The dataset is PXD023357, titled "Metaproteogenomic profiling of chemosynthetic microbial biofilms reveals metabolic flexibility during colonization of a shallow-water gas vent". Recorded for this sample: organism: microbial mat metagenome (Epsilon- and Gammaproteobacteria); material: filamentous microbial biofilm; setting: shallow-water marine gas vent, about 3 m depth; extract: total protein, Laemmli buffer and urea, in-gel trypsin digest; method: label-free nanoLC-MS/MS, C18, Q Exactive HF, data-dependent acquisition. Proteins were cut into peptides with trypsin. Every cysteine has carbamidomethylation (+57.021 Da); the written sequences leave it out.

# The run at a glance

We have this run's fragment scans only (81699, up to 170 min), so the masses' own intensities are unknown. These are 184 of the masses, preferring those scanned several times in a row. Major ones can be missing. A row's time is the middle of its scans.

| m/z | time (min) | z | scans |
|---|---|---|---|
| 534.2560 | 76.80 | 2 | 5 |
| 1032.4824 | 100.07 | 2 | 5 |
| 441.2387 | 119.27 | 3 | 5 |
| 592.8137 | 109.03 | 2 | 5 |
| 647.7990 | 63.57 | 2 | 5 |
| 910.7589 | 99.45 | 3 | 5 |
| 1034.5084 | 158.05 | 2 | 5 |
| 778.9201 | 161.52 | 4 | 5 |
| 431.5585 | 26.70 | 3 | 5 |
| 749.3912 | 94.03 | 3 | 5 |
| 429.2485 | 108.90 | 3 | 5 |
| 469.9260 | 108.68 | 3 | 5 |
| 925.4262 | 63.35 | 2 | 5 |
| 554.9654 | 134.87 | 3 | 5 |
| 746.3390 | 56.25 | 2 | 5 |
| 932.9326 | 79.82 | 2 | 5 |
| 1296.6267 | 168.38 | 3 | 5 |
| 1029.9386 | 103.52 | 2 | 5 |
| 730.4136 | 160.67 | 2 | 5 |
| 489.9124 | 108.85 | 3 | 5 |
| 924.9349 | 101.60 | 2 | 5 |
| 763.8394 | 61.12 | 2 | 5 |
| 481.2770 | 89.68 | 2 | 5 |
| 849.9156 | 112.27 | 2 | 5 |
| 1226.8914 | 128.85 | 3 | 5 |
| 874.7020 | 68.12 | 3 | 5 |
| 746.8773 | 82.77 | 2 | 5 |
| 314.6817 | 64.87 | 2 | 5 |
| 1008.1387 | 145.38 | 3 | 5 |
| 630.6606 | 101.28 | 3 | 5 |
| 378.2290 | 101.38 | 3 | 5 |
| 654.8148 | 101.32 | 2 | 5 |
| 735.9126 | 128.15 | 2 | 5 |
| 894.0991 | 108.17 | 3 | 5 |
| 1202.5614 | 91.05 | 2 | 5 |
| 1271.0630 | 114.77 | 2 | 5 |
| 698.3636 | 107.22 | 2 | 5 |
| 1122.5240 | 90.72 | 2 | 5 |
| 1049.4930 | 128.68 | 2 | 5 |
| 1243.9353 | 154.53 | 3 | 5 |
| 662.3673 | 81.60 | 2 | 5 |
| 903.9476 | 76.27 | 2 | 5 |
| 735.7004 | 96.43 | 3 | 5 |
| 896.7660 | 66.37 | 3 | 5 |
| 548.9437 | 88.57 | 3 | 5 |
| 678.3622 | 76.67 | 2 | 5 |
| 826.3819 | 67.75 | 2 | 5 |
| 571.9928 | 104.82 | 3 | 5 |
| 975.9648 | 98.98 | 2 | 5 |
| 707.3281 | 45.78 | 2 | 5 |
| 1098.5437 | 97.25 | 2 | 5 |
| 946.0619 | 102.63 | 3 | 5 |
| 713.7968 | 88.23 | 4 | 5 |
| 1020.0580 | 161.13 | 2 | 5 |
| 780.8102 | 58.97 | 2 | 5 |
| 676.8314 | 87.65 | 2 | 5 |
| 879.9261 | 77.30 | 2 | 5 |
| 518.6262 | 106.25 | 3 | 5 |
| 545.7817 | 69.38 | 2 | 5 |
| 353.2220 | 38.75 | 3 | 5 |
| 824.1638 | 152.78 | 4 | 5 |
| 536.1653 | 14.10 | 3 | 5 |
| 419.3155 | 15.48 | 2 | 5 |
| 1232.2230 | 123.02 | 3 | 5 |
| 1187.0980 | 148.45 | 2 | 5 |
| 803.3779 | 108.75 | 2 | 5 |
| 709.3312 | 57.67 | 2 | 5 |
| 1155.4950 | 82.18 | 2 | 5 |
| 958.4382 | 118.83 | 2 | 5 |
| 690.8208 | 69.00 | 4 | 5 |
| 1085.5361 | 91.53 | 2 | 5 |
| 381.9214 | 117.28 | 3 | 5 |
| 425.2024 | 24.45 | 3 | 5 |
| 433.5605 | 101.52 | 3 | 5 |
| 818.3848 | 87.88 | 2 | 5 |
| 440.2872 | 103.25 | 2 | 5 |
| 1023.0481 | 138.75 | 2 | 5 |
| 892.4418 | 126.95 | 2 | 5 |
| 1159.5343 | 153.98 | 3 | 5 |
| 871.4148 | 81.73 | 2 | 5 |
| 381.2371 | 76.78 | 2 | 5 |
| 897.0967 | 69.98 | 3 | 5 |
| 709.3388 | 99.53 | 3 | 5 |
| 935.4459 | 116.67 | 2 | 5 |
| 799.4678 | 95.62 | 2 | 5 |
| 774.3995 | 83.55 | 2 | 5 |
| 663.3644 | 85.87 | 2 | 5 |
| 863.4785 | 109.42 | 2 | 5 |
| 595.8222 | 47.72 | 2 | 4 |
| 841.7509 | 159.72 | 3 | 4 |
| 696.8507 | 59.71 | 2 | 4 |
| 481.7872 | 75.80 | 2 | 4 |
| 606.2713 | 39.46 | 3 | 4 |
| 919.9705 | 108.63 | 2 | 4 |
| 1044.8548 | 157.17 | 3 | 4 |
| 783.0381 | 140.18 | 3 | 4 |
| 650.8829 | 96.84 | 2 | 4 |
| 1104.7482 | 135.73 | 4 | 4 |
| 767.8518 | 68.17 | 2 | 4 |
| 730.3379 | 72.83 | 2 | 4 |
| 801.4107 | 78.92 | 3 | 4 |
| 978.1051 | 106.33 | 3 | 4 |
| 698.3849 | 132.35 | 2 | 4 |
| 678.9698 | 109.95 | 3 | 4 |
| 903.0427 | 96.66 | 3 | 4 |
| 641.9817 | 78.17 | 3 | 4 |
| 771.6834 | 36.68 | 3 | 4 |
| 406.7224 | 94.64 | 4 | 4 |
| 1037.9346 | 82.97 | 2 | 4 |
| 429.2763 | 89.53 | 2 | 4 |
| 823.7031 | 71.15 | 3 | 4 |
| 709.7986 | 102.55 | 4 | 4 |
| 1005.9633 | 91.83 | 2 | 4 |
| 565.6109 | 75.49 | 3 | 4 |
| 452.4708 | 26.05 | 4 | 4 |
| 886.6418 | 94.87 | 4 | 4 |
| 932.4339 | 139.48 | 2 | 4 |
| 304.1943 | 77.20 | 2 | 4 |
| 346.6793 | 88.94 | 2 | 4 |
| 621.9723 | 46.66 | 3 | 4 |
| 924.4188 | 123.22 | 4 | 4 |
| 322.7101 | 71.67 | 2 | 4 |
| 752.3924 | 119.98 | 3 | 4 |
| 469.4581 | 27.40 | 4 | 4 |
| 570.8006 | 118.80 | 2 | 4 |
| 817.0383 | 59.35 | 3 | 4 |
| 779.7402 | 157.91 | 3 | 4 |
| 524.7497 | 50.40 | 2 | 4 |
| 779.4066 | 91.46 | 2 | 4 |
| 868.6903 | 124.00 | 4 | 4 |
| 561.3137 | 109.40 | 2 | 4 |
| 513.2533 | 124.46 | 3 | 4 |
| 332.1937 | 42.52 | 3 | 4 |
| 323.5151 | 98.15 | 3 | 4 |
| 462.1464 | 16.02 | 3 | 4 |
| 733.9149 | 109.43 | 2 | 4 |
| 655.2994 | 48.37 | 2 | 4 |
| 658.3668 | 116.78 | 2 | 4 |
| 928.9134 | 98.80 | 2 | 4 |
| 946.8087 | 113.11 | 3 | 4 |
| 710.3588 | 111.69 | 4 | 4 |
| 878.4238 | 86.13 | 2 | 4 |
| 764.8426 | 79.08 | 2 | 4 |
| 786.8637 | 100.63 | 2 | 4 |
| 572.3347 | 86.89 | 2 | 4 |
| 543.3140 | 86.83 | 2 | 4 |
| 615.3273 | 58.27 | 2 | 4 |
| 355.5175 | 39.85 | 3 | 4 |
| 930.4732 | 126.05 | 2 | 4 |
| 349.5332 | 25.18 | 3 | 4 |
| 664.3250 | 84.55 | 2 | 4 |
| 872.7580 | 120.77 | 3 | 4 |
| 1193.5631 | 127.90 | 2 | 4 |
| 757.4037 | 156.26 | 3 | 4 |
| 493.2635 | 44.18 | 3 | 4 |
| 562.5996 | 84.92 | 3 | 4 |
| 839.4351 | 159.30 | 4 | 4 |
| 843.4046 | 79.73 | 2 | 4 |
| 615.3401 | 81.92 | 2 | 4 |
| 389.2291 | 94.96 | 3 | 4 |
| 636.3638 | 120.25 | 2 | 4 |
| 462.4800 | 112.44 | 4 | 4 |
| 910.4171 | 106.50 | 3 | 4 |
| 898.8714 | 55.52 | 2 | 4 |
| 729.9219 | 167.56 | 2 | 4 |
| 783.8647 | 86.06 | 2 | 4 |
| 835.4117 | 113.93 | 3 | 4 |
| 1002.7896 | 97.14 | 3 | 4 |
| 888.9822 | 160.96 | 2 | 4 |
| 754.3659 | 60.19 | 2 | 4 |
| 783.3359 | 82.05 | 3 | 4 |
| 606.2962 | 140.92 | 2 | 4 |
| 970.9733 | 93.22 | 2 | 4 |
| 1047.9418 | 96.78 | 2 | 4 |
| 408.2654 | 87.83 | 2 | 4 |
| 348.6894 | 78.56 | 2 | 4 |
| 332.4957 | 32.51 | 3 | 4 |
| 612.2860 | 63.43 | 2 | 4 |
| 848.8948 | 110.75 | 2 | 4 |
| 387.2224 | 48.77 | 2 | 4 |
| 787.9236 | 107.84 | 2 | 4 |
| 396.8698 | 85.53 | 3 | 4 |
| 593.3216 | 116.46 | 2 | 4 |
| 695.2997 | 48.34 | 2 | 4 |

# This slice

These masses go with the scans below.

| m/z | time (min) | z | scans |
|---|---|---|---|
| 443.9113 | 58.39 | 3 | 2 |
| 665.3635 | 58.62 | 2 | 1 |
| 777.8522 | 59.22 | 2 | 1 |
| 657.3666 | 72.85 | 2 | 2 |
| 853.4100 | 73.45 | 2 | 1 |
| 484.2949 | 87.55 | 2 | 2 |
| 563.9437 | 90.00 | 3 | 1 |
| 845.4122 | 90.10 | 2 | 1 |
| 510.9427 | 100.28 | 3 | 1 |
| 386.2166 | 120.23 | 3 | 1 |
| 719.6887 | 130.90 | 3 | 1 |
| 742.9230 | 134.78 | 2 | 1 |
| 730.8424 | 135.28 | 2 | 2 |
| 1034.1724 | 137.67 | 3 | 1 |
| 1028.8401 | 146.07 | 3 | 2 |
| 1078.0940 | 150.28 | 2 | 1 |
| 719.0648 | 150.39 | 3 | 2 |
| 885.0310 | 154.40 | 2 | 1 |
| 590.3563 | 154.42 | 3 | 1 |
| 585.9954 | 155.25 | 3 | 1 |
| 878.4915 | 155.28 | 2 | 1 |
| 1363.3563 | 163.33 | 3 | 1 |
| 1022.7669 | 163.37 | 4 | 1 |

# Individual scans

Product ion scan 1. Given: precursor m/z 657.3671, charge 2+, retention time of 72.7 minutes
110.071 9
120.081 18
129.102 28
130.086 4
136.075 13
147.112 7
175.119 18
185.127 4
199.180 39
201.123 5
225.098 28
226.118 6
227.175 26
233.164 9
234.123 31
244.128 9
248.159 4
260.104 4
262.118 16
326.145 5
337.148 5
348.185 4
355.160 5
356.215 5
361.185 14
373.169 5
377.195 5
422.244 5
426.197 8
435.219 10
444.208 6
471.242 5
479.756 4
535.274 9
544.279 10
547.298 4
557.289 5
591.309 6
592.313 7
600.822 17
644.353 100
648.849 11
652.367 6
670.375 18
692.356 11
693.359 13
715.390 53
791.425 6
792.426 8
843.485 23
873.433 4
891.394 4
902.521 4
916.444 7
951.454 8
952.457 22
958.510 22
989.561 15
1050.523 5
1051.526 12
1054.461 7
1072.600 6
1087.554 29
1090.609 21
Proposed sequence: LLEDKAPGIMAR
Probability: 99%
Fragment annotation:
- 175.119: y1
- 199.180: a2
- 226.118: internal-APG
- 227.175: b2
- 244.128: internal-DK
- 355.160: internal-EDK-H2O
- 356.215: b3
- 373.169: internal-EDK
- 377.195: y3
- 422.244: y8++
- 444.208: internal-EDKA
- 471.242: b4
- 479.756: y9++
- 535.274: y10-H2O++
- 544.279: y10++
- 547.298: y5
- 592.313: y11-NH3++
- 600.822: y11++
- 644.353: y6
- 648.849: prec-NH3++
- 652.367: b6-H2O
- 670.375: b6
- 715.390: y7
- 843.485: y8
- 958.510: y9
- 1087.554: y10
Further peaks fit a co-eluting peptide: NFVCVTGVSGSGK/2 at m/z 656.32, with y1 147.112, b2 262.118, y4 348.185, b3 361.185, y5 435.219, y7 591.309, y8 692.356, y9 791.425, y10 951.454, y11 1050.523

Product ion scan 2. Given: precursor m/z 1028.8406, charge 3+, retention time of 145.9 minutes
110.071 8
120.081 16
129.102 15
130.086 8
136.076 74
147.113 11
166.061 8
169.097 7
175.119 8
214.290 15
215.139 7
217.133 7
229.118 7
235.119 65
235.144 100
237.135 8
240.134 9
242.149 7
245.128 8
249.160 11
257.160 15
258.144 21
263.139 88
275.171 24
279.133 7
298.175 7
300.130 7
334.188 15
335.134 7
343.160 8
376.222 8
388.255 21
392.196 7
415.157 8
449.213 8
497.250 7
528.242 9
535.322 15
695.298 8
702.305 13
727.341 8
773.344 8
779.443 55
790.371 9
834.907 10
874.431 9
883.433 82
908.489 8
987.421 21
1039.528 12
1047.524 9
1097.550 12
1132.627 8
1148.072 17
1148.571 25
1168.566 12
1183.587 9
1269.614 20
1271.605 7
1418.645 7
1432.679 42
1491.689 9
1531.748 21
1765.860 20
Proposed sequence: VYLDNNATTIVDPHVYDEMEPFFVKK
Probability: 90%
Fragment annotation:
- 110.071: imm H
- 120.081: imm F
- 129.102: y1-H2O
- 130.086: y1-NH3
- 136.076: imm Y
- 147.113: y1
- 215.139: internal-TI
- 229.118: internal-LD
- 235.119: internal-PH
- 235.144: a2
- 237.135: internal-HV
- 245.128: b2-H2O
- 263.139: b2
- 300.130: internal-NNA
- 334.188: internal-PHV
- 343.160: internal-LDN
- 376.222: b3
- 392.196: internal-PFF
- 415.157: internal-DNNA
- 449.213: internal-VDPH
- 497.250: internal-PHVY
- 702.305: b6-NH3
- 773.344: b7-NH3
- 790.371: b7
- 834.907: y13++
- 874.431: y14-H2O++
- 883.433: y14++
- 1097.550: y18++
- 1148.072: y19++
- 1148.571: y19++ isotope
- 1183.587: y20++
- 1269.614: y10
- 1432.679: y11
- 1531.748: y12
- 1765.860: y14

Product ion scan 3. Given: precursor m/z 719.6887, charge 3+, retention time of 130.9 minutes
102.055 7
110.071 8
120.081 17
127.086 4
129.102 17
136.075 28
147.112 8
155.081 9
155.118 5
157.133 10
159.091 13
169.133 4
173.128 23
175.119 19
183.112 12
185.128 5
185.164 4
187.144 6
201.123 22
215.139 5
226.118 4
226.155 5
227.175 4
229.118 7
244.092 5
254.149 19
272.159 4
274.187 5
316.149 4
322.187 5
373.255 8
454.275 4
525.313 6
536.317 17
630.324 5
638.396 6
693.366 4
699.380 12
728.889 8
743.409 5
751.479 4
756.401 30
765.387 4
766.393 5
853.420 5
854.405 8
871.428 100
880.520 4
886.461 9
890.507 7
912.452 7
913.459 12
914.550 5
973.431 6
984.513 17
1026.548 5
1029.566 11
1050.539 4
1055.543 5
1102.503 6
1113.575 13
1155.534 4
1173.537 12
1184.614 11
Proposed sequence: LSWDKVEDEALN(+0.98)GYYVVR
Probability: 99%
Fragment annotation:
- 102.055: imm E
- 136.075: imm Y
- 157.133: internal-AL-CO
- 159.091: imm W
- 173.128: a2
- 175.119: y1
- 183.112: b2-H2O
- 185.128: internal-AL
- 201.123: b2
- 229.118: internal-VE
- 274.187: y2
- 373.255: y3
- 536.317: y4
- 630.324: b5
- 699.380: y5
- 756.401: y6
- 854.405: y7-NH3
- 871.428: y7
- 984.513: y8
- 1055.543: y9
- 1102.503: b9
- 1155.534: b10-H2O
- 1173.537: b10

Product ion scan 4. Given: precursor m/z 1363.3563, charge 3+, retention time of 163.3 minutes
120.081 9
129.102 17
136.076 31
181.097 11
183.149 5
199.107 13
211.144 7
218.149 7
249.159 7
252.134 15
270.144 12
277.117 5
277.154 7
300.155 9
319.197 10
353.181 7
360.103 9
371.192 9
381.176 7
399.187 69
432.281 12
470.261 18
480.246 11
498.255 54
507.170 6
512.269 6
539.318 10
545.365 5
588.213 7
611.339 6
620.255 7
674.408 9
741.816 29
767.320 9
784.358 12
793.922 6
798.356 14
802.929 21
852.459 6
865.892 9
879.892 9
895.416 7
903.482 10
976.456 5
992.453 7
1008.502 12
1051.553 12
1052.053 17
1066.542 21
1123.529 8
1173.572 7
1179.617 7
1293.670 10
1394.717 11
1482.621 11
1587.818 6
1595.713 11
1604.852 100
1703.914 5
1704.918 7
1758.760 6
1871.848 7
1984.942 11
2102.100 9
Proposed sequence: FEDDLFKIDDEDLYLIPTAEVPLTNLYNDEILTAK via the M+2 peak
Probability: 99%
Fragment annotation:
- 120.081: imm F
- 129.102: y1-H2O
- 136.076: imm Y
- 181.097: internal-PT-H2O
- 183.149: internal-IP-CO
- 199.107: internal-PT
- 211.144: internal-IP
- 218.149: y2
- 249.159: internal-LY-CO
- 252.134: internal-PTA-H2O
- 270.144: internal-PTA
- 277.117: b2
- 277.154: internal-LY
- 300.155: internal-AEV
- 319.197: y3
- 360.103: internal-EDD
- 399.187: internal-PTAE
- 432.281: y4
- 498.255: internal-PTAEV
- 507.170: b4
- 539.318: internal-PLTNL
- 545.365: y5
- 620.255: b5
- 674.408: y6
- 741.816: b12++
- 767.320: b6
- 793.922: y14-H2O++
- 798.356: b13++
- 802.929: y14++
- 852.459: y15++
- 879.892: b14++
- 895.416: b7
- 903.482: y8
- 1008.502: b8
- 1051.553: y19++
- 1052.053: y19++ isotope
- 1066.542: y9
- 1123.529: b9
- 1179.617: y10
- 1293.670: y11
- 1394.717: y12
- 1482.621: b12
- 1587.818: y14-NH3
- 1595.713: b13
- 1604.852: y14
- 1703.914: y15
- 1704.918: y15 isotope
- 1758.760: b14
- 1871.848: b15
- 1984.942: b16
- 2102.100: y19

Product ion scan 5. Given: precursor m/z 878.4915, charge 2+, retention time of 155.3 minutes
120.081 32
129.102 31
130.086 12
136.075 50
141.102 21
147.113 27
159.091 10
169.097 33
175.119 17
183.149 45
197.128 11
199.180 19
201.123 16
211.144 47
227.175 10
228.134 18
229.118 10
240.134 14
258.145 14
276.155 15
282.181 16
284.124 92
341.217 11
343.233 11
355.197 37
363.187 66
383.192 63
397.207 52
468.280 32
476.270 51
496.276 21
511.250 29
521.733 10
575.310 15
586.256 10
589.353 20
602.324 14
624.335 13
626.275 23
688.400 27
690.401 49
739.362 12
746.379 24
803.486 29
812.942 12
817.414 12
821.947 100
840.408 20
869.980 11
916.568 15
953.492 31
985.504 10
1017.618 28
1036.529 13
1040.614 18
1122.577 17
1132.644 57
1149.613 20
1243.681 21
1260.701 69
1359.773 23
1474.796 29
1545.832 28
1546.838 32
Proposed sequence: IPADVQDTLITLLSEK
Probability: 99%
Fragment annotation:
- 129.102: y1-H2O
- 130.086: y1-NH3
- 141.102: internal-PA-CO
- 147.113: y1
- 169.097: internal-PA
- 183.149: a2
- 199.180: internal-LI-CO
- 201.123: internal-LS
- 211.144: b2
- 227.175: internal-LI
- 228.134: internal-VQ
- 258.145: y2-H2O
- 276.155: y2
- 282.181: b3
- 284.124: internal-PAD
- 363.187: y3
- 383.192: internal-PADV
- 397.207: b4
- 468.280: a5
- 476.270: y4
- 496.276: b5
- 511.250: internal-PADVQ
- 589.353: y5
- 624.335: b6
- 626.275: internal-PADVQD
- 690.401: y6
- 739.362: b7
- 803.486: y7
- 812.942: y15-H2O++
- 821.947: y15++
- 840.408: b8
- 869.980: prec-NH3++
- 916.568: y8
- 953.492: b9
- 1017.618: y9
- 1132.644: y10
- 1149.613: b11-H2O
- 1243.681: y11-NH3
- 1260.701: y11
- 1359.773: y12
- 1474.796: y13
- 1545.832: y14
- 1546.838: y14 isotope

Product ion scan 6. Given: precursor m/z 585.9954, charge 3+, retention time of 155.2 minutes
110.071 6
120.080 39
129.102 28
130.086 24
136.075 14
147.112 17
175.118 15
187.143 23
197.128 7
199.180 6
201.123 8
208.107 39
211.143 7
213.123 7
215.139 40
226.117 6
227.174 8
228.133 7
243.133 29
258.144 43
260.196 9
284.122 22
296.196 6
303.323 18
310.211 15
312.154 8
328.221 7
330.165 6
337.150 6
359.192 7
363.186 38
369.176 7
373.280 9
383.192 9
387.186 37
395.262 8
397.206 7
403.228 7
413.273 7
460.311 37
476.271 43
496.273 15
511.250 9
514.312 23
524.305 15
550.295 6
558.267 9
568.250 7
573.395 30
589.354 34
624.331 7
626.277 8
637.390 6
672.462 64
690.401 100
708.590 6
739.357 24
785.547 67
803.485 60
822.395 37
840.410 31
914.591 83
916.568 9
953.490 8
Same neutral mass as scan 5, in a different charge state and at about the same time. Recurring here: scan 5's b9, y1, y3, y4, y5, y6, y7 and y8.
Proposed sequence: IPADVQDTLITLLSEK
Probability: 99%
Fragment annotation:
- 129.102: y1-H2O
- 130.086: y1-NH3
- 147.112: y1
- 211.143: b2
- 258.144: y2-H2O
- 284.122: internal-PAD
- 310.211: internal-TLI-H2O
- 312.154: internal-DTL-H2O
- 328.221: internal-TLI
- 330.165: internal-DTL
- 363.186: y3
- 383.192: internal-PADV
- 397.206: b4
- 476.271: y4
- 496.273: b5
- 511.250: internal-PADVQ
- 589.354: y5
- 624.331: b6
- 626.277: internal-PADVQD
- 690.401: y6
- 739.357: b7
- 803.485: y7
- 822.395: b8-H2O
- 840.410: b8
- 916.568: y8
- 953.490: b9

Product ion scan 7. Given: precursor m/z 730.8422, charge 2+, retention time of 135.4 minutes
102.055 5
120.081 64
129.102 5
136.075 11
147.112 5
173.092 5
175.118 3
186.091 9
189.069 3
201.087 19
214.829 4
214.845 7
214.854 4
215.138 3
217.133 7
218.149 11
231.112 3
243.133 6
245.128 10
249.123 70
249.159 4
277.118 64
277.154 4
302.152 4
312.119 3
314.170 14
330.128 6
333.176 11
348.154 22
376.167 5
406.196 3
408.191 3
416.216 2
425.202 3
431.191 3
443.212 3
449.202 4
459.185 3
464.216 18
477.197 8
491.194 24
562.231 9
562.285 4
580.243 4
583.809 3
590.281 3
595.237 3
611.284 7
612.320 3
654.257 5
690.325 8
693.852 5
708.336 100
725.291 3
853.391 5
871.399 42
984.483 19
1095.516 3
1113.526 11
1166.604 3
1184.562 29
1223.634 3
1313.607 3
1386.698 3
Proposed sequence: FEAELYPFMDAK
Probability: 99%
Fragment annotation:
- 102.055: imm E
- 120.081: imm F
- 129.102: y1-H2O
- 136.075: imm Y
- 147.112: y1
- 173.092: internal-EA-CO
- 201.087: internal-EA
- 215.138: internal-EL-CO
- 217.133: internal-PF-CO
- 218.149: y2
- 243.133: internal-EL
- 245.128: internal-PF
- 249.123: a2
- 249.159: internal-LY-CO
- 277.118: b2
- 277.154: internal-LY
- 312.119: internal-EAE-H2O
- 314.170: internal-AEL
- 330.128: internal-EAE
- 333.176: y3
- 348.154: b3
- 376.167: internal-PFM
- 406.196: internal-ELY
- 408.191: internal-YPF
- 443.212: internal-EAEL
- 449.202: a4
- 459.185: b4-H2O
- 464.216: y4
- 477.197: b4
- 491.194: internal-PFMD
- 562.231: internal-PFMDA
- 562.285: a5
- 590.281: b5
- 611.284: y5
- 690.325: y6-H2O
- 708.336: y6
- 853.391: y7-H2O
- 871.399: y7
- 984.483: y8
- 1095.516: y9-H2O
- 1113.526: y9
- 1184.562: y10
- 1313.607: y11

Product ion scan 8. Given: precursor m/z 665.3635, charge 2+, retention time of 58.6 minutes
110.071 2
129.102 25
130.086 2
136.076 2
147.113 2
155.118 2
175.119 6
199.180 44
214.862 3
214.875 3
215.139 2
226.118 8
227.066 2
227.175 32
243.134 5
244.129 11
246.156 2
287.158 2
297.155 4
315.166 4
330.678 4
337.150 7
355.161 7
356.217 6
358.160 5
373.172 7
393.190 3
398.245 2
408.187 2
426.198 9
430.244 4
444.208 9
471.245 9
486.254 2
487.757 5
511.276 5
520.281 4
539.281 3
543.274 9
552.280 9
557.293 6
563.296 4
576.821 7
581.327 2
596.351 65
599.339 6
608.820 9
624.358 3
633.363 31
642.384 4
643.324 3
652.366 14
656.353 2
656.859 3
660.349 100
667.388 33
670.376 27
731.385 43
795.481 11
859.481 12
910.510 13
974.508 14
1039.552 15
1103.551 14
Against scan 1, this peptide measures about 15.99 Da heavier. Shared peaks include that scan's b2, b3, b4, b6 and y1. Shifted by that mass: scan 1's y3 to 393.190, y5 to 563.296, y6 to 660.349, y7 to 731.385, y8 to 859.481.
Proposed sequence: LLEDKAPGIM(+15.99)AR
Probability: 99%
Fragment annotation:
- 175.119: y1
- 199.180: a2
- 215.139: internal-LE-CO
- 226.118: internal-APG
- 227.175: b2
- 243.134: internal-LE
- 244.129: internal-DK
- 246.156: y2
- 315.166: internal-DKA
- 330.678: y6++
- 355.161: internal-EDK-H2O
- 356.217: b3
- 358.160: internal-LED
- 373.172: internal-EDK
- 393.190: y3
- 398.245: y8-CH4SO++
- 430.244: y8++
- 444.208: internal-EDKA
- 471.245: b4
- 486.254: internal-LEDK
- 487.757: y9++
- 520.281: y10-CH4SO++
- 543.274: y10-H2O++
- 552.280: y10++
- 563.296: y5
- 576.821: y11-CH4SO++
- 581.327: b5-H2O
- 596.351: y6-CH4SO
- 599.339: b5
- 608.820: y11++
- 633.363: prec-CH4SO++
- 642.384: a6
- 643.324: y6-NH3
- 652.366: b6-H2O
- 656.353: prec-H2O++
- 656.859: prec-H2O++ isotope
- 660.349: y6
- 667.388: y7-CH4SO
- 670.376: b6
- 731.385: y7
- 795.481: y8-CH4SO
- 859.481: y8
- 910.510: y9-CH4SO
- 974.508: y9
- 1039.552: y10-CH4SO
- 1103.551: y10

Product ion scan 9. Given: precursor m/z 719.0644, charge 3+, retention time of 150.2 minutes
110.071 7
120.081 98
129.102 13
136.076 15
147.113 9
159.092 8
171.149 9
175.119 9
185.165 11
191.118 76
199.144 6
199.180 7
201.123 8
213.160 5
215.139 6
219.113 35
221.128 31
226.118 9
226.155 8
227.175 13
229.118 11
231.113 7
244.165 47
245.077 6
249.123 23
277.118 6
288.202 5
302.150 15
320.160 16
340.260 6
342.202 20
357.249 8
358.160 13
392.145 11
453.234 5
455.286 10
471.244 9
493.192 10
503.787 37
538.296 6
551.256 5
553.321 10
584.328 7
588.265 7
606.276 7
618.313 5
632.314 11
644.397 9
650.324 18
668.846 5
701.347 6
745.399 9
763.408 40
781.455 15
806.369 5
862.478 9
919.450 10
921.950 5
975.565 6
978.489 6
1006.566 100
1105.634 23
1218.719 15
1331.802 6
Proposed sequence: AFTFEDLLLVPQHSTVLPK
Probability: 99%
Fragment annotation:
- 110.071: imm H
- 120.081: imm F
- 129.102: y1-H2O
- 147.113: y1
- 185.165: internal-LV-CO
- 191.118: a2
- 199.180: internal-LL-CO
- 201.123: internal-TV
- 213.160: internal-LV
- 219.113: b2
- 221.128: internal-FT-CO
- 226.118: internal-PQ
- 226.155: y2-H2O
- 227.175: internal-LL
- 229.118: internal-DL
- 231.113: internal-FT-H2O
- 244.165: y2
- 245.077: internal-ED
- 249.123: internal-FT
- 277.118: internal-FE
- 302.150: b3-H2O
- 320.160: b3
- 340.260: internal-LLL
- 342.202: internal-DLL
- 357.249: y3
- 358.160: internal-EDL
- 392.145: internal-FED
- 455.286: internal-DLLL
- 471.244: internal-EDLL
- 493.192: internal-TFED
- 503.787: y9++
- 551.256: internal-PQHST
- 553.321: y10++
- 644.397: y6
- 650.324: internal-PQHSTV
- 781.455: y7
- 806.369: b7-H2O
- 919.450: b8-H2O
- 1006.566: y9
- 1105.634: y10
- 1218.719: y11
- 1331.802: y12

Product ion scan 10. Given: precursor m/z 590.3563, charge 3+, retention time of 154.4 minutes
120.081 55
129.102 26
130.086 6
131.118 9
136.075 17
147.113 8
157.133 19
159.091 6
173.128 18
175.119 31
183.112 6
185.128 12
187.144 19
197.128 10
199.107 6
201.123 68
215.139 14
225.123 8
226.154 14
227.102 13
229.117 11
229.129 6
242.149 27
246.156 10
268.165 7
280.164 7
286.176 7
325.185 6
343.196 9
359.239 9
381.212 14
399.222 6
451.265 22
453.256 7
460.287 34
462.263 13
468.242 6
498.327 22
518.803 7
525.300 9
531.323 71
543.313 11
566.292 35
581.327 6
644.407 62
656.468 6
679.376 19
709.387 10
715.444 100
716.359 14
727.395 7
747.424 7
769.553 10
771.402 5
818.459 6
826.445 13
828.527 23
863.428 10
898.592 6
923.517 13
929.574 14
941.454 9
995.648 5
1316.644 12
Proposed sequence: IQTLSPSLTIAIATLAR
Probability: 99%
Fragment annotation:
- 157.133: internal-IA-CO
- 173.128: internal-LS-CO
- 175.119: y1
- 183.112: internal-LS-H2O
- 185.128: internal-IA
- 187.144: internal-TL-CO
- 197.128: internal-TL-H2O
- 201.123: internal-LS
- 215.139: internal-TL
- 225.123: b2-NH3
- 229.129: y2-NH3
- 242.149: b2
- 246.156: y2
- 268.165: internal-TIA-H2O
- 286.176: internal-TIA
- 325.185: b3-H2O
- 343.196: b3
- 359.239: y3
- 399.222: internal-TLSP
- 460.287: y4
- 525.300: b5-H2O
- 531.323: y5
- 543.313: b5
- 644.407: y6
- 709.387: b7-H2O
- 715.444: y7
- 727.395: b7
- 828.527: y8
- 923.517: b9-H2O
- 929.574: y9

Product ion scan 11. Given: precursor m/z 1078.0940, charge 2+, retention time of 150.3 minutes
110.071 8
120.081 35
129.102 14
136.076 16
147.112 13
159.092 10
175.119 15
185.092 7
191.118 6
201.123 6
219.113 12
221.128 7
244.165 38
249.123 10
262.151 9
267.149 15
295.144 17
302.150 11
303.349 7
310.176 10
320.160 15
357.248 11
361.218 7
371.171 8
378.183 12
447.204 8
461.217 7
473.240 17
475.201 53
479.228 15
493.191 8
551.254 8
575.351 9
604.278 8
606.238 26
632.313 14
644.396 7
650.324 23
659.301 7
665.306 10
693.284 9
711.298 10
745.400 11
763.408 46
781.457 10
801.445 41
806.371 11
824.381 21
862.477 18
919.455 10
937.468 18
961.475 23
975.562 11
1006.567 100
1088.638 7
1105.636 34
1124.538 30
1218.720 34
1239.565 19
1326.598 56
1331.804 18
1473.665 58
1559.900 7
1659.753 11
The same neutral mass as scan 9, at another charge and at about the same time. The peaks in common include scan 9's y2, y3, y6, y7, y9, y10, y11 and y12.
Proposed sequence: AFTFEDLLLVPQHSTVLPK
Probability: 99%
Fragment annotation:
- 110.071: imm H
- 120.081: imm F
- 129.102: y1-H2O
- 147.112: y1
- 191.118: a2
- 219.113: b2
- 244.165: y2
- 302.150: b3-H2O
- 320.160: b3
- 357.248: y3
- 493.191: internal-TFED
- 551.254: internal-PQHST
- 644.396: y6
- 650.324: internal-PQHSTV
- 693.284: b6-H2O
- 711.298: b6
- 781.457: y7
- 806.371: b7-H2O
- 824.381: b7
- 919.455: b8-H2O
- 937.468: b8
- 1006.567: y9
- 1105.636: y10
- 1218.720: y11
- 1331.804: y12
- 1559.900: y14

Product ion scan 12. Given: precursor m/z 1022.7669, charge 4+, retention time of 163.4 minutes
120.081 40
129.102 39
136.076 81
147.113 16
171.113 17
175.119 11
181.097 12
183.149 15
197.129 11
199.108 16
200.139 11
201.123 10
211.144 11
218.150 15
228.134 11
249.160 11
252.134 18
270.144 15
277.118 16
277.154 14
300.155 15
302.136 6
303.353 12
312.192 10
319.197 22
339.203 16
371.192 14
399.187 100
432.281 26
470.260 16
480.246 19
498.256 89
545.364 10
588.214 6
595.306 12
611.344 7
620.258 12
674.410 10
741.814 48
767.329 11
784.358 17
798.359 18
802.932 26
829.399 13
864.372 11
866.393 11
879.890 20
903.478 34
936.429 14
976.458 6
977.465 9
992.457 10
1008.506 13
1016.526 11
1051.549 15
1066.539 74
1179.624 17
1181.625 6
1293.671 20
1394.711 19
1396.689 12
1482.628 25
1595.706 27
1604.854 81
Proposed sequence: FEDDLFKIDDEDLYLIPTAEVPLTNLYNDEILTAK via the M+2 peak
Probability: 99%
Fragment annotation:
- 120.081: imm F
- 129.102: y1-H2O
- 136.076: imm Y
- 147.113: y1
- 171.113: internal-PT-CO
- 181.097: internal-PT-H2O
- 183.149: internal-IP-CO
- 197.129: internal-VP
- 199.108: internal-PT
- 200.139: y2-H2O
- 201.123: y2-NH3
- 211.144: internal-IP
- 218.150: y2
- 228.134: internal-NL
- 249.160: internal-LY-CO
- 252.134: internal-PTA-H2O
- 270.144: internal-PTA
- 277.118: b2
- 277.154: internal-LY
- 300.155: internal-AEV
- 302.136: internal-TAE
- 312.192: internal-IPT
- 319.197: y3
- 399.187: internal-PTAE
- 432.281: y4
- 498.256: internal-PTAEV
- 545.364: y5
- 595.306: internal-PTAEVP
- 620.258: b5
- 674.410: y6
- 741.814: b12++
- 767.329: b6
- 798.359: b13++
- 802.932: y14++
- 879.890: b14++
- 903.478: y8
- 936.429: b15++
- 1008.506: b8
- 1051.549: y19++
- 1066.539: y9
- 1179.624: y10
- 1293.671: y11
- 1394.711: y12
- 1482.628: b12
- 1595.706: b13
- 1604.854: y14

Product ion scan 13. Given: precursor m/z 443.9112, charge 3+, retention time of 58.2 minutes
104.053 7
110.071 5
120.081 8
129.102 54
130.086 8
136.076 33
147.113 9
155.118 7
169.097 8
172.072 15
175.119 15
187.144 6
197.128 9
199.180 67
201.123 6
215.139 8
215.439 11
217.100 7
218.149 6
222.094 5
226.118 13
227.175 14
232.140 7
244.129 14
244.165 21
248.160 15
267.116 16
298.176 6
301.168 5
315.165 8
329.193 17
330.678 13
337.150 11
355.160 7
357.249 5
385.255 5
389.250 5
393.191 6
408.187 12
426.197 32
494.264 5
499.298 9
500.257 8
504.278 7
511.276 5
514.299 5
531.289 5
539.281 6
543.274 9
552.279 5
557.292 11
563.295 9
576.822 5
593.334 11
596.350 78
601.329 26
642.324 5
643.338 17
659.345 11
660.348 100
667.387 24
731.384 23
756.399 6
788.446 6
The same neutral mass as scan 8, in a different charge state and at about the same time. The peaks in common include that scan's b2, y1, y3, y5, y6, y6++, y7 and y10++.
Proposed sequence: LLEDKAPGIM(+15.99)AR
Probability: 99%
Fragment annotation:
- 104.053: imm M
- 175.119: y1
- 199.180: a2
- 226.118: internal-APG
- 227.175: b2
- 315.165: internal-DKA
- 329.193: y3-CH4SO
- 330.678: y6++
- 393.191: y3
- 499.298: y5-CH4SO
- 543.274: y10-H2O++
- 552.279: y10++
- 563.295: y5
- 596.350: y6-CH4SO
- 660.348: y6
- 667.387: y7-CH4SO
- 731.384: y7

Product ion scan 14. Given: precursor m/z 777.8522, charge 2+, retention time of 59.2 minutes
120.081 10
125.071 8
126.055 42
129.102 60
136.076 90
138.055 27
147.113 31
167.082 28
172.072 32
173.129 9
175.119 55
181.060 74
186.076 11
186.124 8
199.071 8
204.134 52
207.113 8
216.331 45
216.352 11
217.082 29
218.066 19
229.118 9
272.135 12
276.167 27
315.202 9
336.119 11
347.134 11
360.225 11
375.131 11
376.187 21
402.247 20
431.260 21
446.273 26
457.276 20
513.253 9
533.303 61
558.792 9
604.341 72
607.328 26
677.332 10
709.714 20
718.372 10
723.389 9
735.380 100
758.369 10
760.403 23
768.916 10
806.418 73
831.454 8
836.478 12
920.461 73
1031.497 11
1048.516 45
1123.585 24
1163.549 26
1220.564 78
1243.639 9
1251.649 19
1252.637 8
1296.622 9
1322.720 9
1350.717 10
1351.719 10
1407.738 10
Proposed sequence: GNYGDQNAMASGITR
Probability: 85%
Not ruled out: GNYGDQNAMASGLTR, probability 15%
Leucine and isoleucine cannot be told apart here.
Fragment annotation, taking the likeliest candidate:
- 136.076: imm Y
- 172.072: b2
- 175.119: y1
- 276.167: y2
- 336.119: internal-YGD
- 375.131: b4-NH3
- 446.273: y4
- 533.303: y5
- 604.341: y6
- 735.380: y7
- 806.418: y8
- 920.461: y9
- 1031.497: y10-NH3
- 1048.516: y10
- 1163.549: y11
- 1220.564: y12

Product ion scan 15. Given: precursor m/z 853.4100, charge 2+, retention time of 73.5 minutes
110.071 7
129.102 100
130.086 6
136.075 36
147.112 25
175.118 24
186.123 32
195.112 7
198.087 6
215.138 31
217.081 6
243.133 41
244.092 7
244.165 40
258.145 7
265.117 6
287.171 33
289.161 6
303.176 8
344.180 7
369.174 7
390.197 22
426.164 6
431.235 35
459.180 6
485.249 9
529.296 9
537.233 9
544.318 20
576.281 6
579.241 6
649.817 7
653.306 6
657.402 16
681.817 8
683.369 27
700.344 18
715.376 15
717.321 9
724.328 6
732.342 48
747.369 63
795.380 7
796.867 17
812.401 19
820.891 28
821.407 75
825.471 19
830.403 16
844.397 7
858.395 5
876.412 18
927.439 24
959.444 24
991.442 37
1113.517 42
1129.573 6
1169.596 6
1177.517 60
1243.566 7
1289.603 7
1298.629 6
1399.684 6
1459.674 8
Proposed sequence: IETGKWDEPLM(+15.99)NEK
Probability: 99%
Fragment annotation:
- 129.102: y1-H2O
- 130.086: y1-NH3
- 147.112: y1
- 186.123: internal-GK
- 215.138: a2
- 243.133: b2
- 244.092: internal-NE
- 258.145: y2-H2O
- 287.171: internal-TGK
- 344.180: b3
- 390.197: y3
- 529.296: b5
- 537.233: y4
- 649.817: y11-CH4SO++
- 653.306: y10++
- 681.817: y11++
- 683.369: y6-CH4SO
- 700.344: y12-CH4SO++
- 715.376: b6
- 732.342: y12++
- 747.369: y6
- 796.867: y13++
- 821.407: prec-CH4SO++
- 830.403: b7
- 844.397: prec-H2O++
- 858.395: y7-H2O
- 876.412: y7
- 927.439: y8-CH4SO
- 959.444: b8
- 991.442: y8
- 1113.517: y9-CH4SO
- 1177.517: y9
- 1298.629: y11-CH4SO
- 1399.684: y12-CH4SO

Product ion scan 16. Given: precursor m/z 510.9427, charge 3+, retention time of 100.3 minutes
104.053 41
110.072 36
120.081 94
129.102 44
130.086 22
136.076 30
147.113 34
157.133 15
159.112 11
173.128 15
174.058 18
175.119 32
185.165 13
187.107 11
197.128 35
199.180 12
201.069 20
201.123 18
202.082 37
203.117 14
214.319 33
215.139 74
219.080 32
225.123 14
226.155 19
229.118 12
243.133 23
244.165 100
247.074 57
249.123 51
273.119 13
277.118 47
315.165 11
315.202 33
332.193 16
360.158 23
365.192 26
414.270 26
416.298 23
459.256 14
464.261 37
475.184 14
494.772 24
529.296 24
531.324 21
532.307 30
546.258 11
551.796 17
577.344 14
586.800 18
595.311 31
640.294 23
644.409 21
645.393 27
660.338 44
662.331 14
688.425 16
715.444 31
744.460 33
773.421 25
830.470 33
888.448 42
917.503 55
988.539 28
Proposed sequence: ELVSNASDALDKLR
Probability: 55%
Not ruled out: ELVSNASDALDKIR, probability 45%
Leucine and isoleucine cannot be told apart here.
Fragment annotation, taking the likeliest candidate:
- 175.119: y1
- 215.139: a2
- 225.123: b2-H2O
- 243.133: b2
- 273.119: internal-SNA
- 416.298: y3
- 459.256: y8++
- 494.772: y9++
- 531.324: y4
- 551.796: y10++
- 586.800: y11-NH3++
- 595.311: y11++
- 644.409: y5
- 715.444: y6
- 830.470: y7
- 917.503: y8
- 988.539: y9

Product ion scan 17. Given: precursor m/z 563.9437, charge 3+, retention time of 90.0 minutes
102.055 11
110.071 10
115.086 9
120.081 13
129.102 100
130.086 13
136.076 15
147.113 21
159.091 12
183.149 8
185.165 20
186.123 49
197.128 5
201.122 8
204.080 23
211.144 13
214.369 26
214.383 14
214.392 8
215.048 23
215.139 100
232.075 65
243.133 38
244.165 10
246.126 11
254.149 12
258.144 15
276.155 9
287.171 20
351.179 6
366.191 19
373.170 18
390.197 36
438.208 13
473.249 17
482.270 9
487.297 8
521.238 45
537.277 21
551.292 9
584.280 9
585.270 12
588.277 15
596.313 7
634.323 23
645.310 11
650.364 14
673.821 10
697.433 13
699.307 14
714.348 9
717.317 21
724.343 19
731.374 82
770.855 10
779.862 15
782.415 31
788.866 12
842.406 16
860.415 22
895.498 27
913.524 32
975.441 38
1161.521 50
Compared with scan 15, the neutral mass is about 16.00 Da lighter. The peaks in common include that scan's b2, y1 and y3. Moved by the same mass: scan 15's y4 to 521.238, y6 to 731.374, y7 to 860.415, y8 to 975.441, y9 to 1161.521.
Proposed sequence: IETGKWDEPLMNEK
Probability: 99%
Fragment annotation:
- 102.055: imm E
- 129.102: y1-H2O
- 130.086: y1-NH3
- 147.113: y1
- 159.091: imm W
- 183.149: internal-PL-CO
- 186.123: internal-GK
- 211.144: internal-PL
- 215.139: a2
- 243.133: b2
- 258.144: y2-H2O
- 276.155: y2
- 287.171: internal-TGK
- 366.191: y6++
- 373.170: y3-NH3
- 390.197: y3
- 473.249: internal-TGKW
- 521.238: y4
- 585.270: internal-PLMNE
- 634.323: y5
- 645.310: y10++
- 673.821: y11++
- 714.348: y6-NH3
- 724.343: y12++
- 731.374: y6
- 779.862: y13-H2O++
- 788.866: y13++
- 842.406: y7-H2O
- 860.415: y7
- 975.441: y8
- 1161.521: y9

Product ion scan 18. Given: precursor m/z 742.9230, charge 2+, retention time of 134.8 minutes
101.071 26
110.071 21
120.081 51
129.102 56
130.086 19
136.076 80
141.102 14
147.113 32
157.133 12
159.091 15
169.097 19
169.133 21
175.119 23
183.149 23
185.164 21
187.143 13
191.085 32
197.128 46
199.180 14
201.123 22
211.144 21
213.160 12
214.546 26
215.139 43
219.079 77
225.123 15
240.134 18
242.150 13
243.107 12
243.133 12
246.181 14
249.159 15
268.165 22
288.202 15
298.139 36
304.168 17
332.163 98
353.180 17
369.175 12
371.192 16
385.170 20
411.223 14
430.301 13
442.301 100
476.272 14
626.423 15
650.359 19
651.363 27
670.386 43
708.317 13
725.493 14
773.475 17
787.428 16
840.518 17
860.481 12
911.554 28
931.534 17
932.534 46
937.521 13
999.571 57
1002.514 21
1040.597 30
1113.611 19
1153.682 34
Proposed sequence: M(+15.99)ALLEADVALPVVK
Probability: 99%
Fragment annotation:
- 129.102: y1-H2O
- 130.086: y1-NH3
- 147.113: y1
- 191.085: a2
- 219.079: b2
- 246.181: y2
- 268.165: b3-CH4SO
- 304.168: a3
- 332.163: b3
- 442.301: y4
- 626.423: y6
- 725.493: y7
- 840.518: y8
- 911.554: y9
- 1040.597: y10
- 1153.682: y11

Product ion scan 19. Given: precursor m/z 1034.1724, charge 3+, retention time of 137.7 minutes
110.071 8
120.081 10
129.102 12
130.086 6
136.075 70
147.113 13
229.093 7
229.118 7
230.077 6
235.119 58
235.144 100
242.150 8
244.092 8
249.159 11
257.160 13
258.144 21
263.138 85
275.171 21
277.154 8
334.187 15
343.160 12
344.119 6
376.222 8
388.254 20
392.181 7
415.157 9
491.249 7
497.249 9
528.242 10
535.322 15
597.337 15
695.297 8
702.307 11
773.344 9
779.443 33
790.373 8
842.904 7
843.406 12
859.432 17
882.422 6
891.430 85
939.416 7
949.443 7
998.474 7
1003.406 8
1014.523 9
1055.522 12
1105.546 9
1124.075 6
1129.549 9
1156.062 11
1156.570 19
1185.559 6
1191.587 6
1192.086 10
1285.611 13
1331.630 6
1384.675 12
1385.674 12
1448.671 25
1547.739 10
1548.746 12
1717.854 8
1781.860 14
Compared with scan 2, this peptide measures about 16.00 Da heavier. Recurring here: scan 2's b2, b3, b7 and y1. Moved by the same mass, divided by the ion's charge: that scan's y10 to 1285.611, y11 to 1448.671, y12 to 1547.739, y13++ to 842.904, y14 to 1781.860.
Proposed sequence: VYLDNNATTIVDPHVYDEM(+15.99)EPFFVKK
Probability: 98%
Fragment annotation:
- 110.071: imm H
- 120.081: imm F
- 129.102: y1-H2O
- 130.086: y1-NH3
- 136.075: imm Y
- 147.113: y1
- 229.093: internal-NN
- 229.118: internal-LD
- 230.077: internal-DN
- 235.119: internal-PH
- 235.144: a2
- 249.159: internal-YL-CO
- 263.138: b2
- 277.154: internal-YL
- 334.187: internal-PHV
- 343.160: internal-LDN
- 344.119: internal-DNN
- 376.222: b3
- 392.181: internal-YLD
- 415.157: internal-DNNA
- 491.249: b4
- 497.249: internal-PHVY
- 702.307: b6-NH3
- 773.344: b7-NH3
- 790.373: b7
- 842.904: y13++
- 843.406: y13++ isotope
- 882.422: y14-H2O++
- 891.430: b8
- 998.474: y16++
- 1105.546: b10
- 1124.075: y19-CH4SO++
- 1156.062: y19++
- 1156.570: y19++ isotope
- 1191.587: y20++
- 1192.086: y20++ isotope
- 1285.611: y10
- 1384.675: y11-CH4SO
- 1385.674: y11-CH4SO isotope
- 1448.671: y11
- 1547.739: y12
- 1548.746: y12 isotope
- 1717.854: y14-CH4SO
- 1781.860: y14

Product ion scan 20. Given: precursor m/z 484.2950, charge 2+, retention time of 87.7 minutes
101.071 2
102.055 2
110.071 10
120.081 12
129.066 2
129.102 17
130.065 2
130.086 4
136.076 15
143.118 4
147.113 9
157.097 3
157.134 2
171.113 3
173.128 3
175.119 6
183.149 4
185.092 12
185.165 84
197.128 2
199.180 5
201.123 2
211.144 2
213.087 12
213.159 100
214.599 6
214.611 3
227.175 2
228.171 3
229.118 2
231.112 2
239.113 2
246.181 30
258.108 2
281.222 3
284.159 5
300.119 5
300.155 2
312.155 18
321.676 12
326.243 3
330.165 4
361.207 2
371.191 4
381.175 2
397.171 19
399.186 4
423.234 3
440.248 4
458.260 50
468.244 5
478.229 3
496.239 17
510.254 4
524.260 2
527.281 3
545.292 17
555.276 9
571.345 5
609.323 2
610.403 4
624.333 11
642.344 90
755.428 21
Proposed sequence: VLIPSPDVK
Probability: 99%
Fragment annotation:
- 129.102: y1-H2O
- 130.086: y1-NH3
- 147.113: y1
- 157.097: internal-PS-CO
- 183.149: internal-IP-CO
- 185.092: internal-PS
- 185.165: a2
- 199.180: internal-LI-CO
- 211.144: internal-IP
- 213.087: internal-PD
- 213.159: b2
- 227.175: internal-LI
- 228.171: y2-H2O
- 246.181: y2
- 300.119: internal-SPD
- 312.155: internal-PDV
- 321.676: y6++
- 326.243: b3
- 361.207: y3
- 397.171: internal-PSPD
- 399.186: internal-SPDV
- 440.248: y4-H2O
- 458.260: y4
- 496.239: internal-PSPDV
- 527.281: y5-H2O
- 545.292: y5
- 624.333: y6-H2O
- 642.344: y6
- 755.428: y7

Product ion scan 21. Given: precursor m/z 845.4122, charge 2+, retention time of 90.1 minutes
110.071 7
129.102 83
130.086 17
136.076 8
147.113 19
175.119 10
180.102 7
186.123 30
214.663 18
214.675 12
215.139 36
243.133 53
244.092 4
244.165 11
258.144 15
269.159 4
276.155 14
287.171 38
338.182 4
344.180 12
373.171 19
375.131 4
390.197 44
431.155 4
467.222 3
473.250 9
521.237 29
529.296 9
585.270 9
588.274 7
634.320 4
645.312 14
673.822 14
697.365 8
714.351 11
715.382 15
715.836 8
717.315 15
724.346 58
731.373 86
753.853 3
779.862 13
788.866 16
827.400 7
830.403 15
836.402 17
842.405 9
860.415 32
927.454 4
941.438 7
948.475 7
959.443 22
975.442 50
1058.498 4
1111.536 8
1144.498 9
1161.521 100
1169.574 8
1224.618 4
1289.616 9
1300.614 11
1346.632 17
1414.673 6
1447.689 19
The same neutral mass as scan 17, in a different charge state and at about the same time. Recurring here: scan 17's y6, y7, y8, y9, y10++, y11++, y12++ and y13++.
Proposed sequence: IETGKWDEPLMNEK
Probability: 99%
Fragment annotation:
- 129.102: y1-H2O
- 130.086: y1-NH3
- 147.113: y1
- 186.123: internal-GK
- 215.139: a2
- 243.133: b2
- 244.092: internal-NE
- 258.144: y2-H2O
- 269.159: internal-TGK-H2O
- 276.155: y2
- 287.171: internal-TGK
- 344.180: b3
- 373.171: y3-NH3
- 375.131: internal-MNE
- 390.197: y3
- 431.155: internal-WDE
- 473.250: internal-TGKW
- 521.237: y4
- 529.296: b5
- 585.270: internal-PLMNE
- 634.320: y5
- 645.312: y10++
- 673.822: y11++
- 697.365: b6-H2O
- 714.351: y6-NH3
- 715.382: b6
- 715.836: y12-NH3++
- 724.346: y12++
- 731.373: y6
- 779.862: y13-H2O++
- 788.866: y13++
- 830.403: b7
- 836.402: prec-H2O++
- 842.405: y7-H2O
- 860.415: y7
- 941.438: b8-H2O
- 959.443: b8
- 975.442: y8
- 1144.498: y9-NH3
- 1161.521: y9
- 1169.574: b10
- 1289.616: y10
- 1300.614: b11
- 1346.632: y11
- 1414.673: b12
- 1447.689: y12

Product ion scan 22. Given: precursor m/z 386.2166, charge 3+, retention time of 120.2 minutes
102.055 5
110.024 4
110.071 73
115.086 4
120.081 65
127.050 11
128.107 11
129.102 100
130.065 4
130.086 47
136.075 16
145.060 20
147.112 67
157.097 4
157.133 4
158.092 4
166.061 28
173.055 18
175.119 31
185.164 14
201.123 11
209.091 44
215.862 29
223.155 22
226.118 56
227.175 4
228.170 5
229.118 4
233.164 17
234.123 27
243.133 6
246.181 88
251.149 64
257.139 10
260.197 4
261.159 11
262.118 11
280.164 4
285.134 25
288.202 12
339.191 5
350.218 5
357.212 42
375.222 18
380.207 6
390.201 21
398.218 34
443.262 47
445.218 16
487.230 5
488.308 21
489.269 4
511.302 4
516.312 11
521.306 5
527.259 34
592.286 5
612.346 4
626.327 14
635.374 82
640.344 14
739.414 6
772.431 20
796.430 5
Proposed sequence: DGVLHFIEVK
Probability: 99%
Fragment annotation:
- 102.055: imm E
- 110.071: imm H
- 120.081: imm F
- 129.102: y1-H2O
- 130.086: y1-NH3
- 145.060: a2
- 147.112: y1
- 157.097: internal-GV
- 173.055: b2
- 201.123: internal-EV-CO
- 223.155: internal-LH-CO
- 228.170: y2-H2O
- 229.118: internal-EV
- 233.164: internal-FI-CO
- 243.133: internal-IE
- 246.181: y2
- 251.149: internal-LH
- 257.139: internal-HF-CO
- 261.159: internal-FI
- 285.134: internal-HF
- 350.218: internal-VLH
- 357.212: y3-H2O
- 375.222: y3
- 390.201: internal-FIE
- 398.218: internal-LHF
- 443.262: y7++
- 488.308: y4
- 489.269: internal-FIEV
- 511.302: internal-LHFI
- 521.306: y9++
- 527.259: internal-HFIE
- 635.374: y5
- 772.431: y6

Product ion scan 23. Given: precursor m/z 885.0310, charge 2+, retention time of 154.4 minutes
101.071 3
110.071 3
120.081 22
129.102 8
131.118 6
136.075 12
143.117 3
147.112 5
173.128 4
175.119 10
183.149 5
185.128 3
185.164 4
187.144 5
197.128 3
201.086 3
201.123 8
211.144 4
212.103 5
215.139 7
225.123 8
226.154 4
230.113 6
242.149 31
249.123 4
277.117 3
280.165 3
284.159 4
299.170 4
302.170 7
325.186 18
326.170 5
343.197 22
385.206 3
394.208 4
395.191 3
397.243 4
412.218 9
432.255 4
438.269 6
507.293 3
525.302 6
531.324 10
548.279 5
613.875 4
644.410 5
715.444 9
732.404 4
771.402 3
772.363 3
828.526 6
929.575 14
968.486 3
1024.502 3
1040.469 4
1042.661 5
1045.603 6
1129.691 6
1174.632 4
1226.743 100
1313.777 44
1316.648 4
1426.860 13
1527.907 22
Same neutral mass as scan 10, in a different charge state and at about the same time. Recurring here: that scan's b2, b3, y1, y5, y6, y7, y8 and y9.
Proposed sequence: IQTLSPSLTIAIATLAR
Probability: 99%
Fragment annotation:
- 101.071: imm Q
- 173.128: internal-LS-CO
- 175.119: y1
- 185.128: internal-IA
- 187.144: internal-TL-CO
- 197.128: internal-TL-H2O
- 201.123: internal-LS
- 212.103: internal-QT-H2O
- 215.139: internal-TL
- 225.123: b2-NH3
- 230.113: internal-QT
- 242.149: b2
- 284.159: internal-TLS-H2O
- 302.170: internal-TLS
- 325.186: b3-H2O
- 326.170: b3-NH3
- 343.197: b3
- 385.206: internal-LSPS
- 438.269: b4-H2O
- 525.302: b5-H2O
- 531.324: y5
- 613.875: y12++
- 644.410: y6
- 715.444: y7
- 828.526: y8
- 929.575: y9
- 1042.661: y10
- 1129.691: y11
- 1226.743: y12
- 1313.777: y13
- 1426.860: y14
- 1527.907: y15

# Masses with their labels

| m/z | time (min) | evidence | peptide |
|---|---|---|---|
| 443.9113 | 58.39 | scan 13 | LLEDKAPGIM(+15.99)AR |
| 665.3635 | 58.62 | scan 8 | LLEDKAPGIM(+15.99)AR |
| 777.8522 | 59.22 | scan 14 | GNYGDQNAMASGITR |
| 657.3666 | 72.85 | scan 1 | LLEDKAPGIMAR |
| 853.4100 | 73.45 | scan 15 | IETGKWDEPLM(+15.99)NEK |
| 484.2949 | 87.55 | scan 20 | VLIPSPDVK |
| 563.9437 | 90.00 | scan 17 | IETGKWDEPLMNEK |
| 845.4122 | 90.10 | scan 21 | IETGKWDEPLMNEK |
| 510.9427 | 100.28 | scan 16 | ELVSNASDALDKLR (I or L uncertain) |
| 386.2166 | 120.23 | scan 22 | DGVLHFIEVK |
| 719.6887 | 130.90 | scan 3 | LSWDKVEDEALN(+0.98)GYYVVR |
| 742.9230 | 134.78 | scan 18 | M(+15.99)ALLEADVALPVVK |
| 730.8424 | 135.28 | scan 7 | FEAELYPFMDAK |
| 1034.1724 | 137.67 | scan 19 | VYLDNNATTIVDPHVYDEM(+15.99)EPFFVKK |
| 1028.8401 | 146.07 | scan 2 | VYLDNNATTIVDPHVYDEMEPFFVKK |
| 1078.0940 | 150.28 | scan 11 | AFTFEDLLLVPQHSTVLPK |
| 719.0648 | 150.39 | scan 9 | AFTFEDLLLVPQHSTVLPK |
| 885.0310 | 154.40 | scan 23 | IQTLSPSLTIAIATLAR |
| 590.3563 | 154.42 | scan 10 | IQTLSPSLTIAIATLAR |
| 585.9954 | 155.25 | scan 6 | IPADVQDTLITLLSEK |
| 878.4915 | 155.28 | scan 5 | IPADVQDTLITLLSEK |
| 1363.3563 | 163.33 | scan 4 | FEDDLFKIDDEDLYLIPTAEVPLTNLYNDEILTAK via the M+2 peak |
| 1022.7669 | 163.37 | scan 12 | FEDDLFKIDDEDLYLIPTAEVPLTNLYNDEILTAK via the M+2 peak |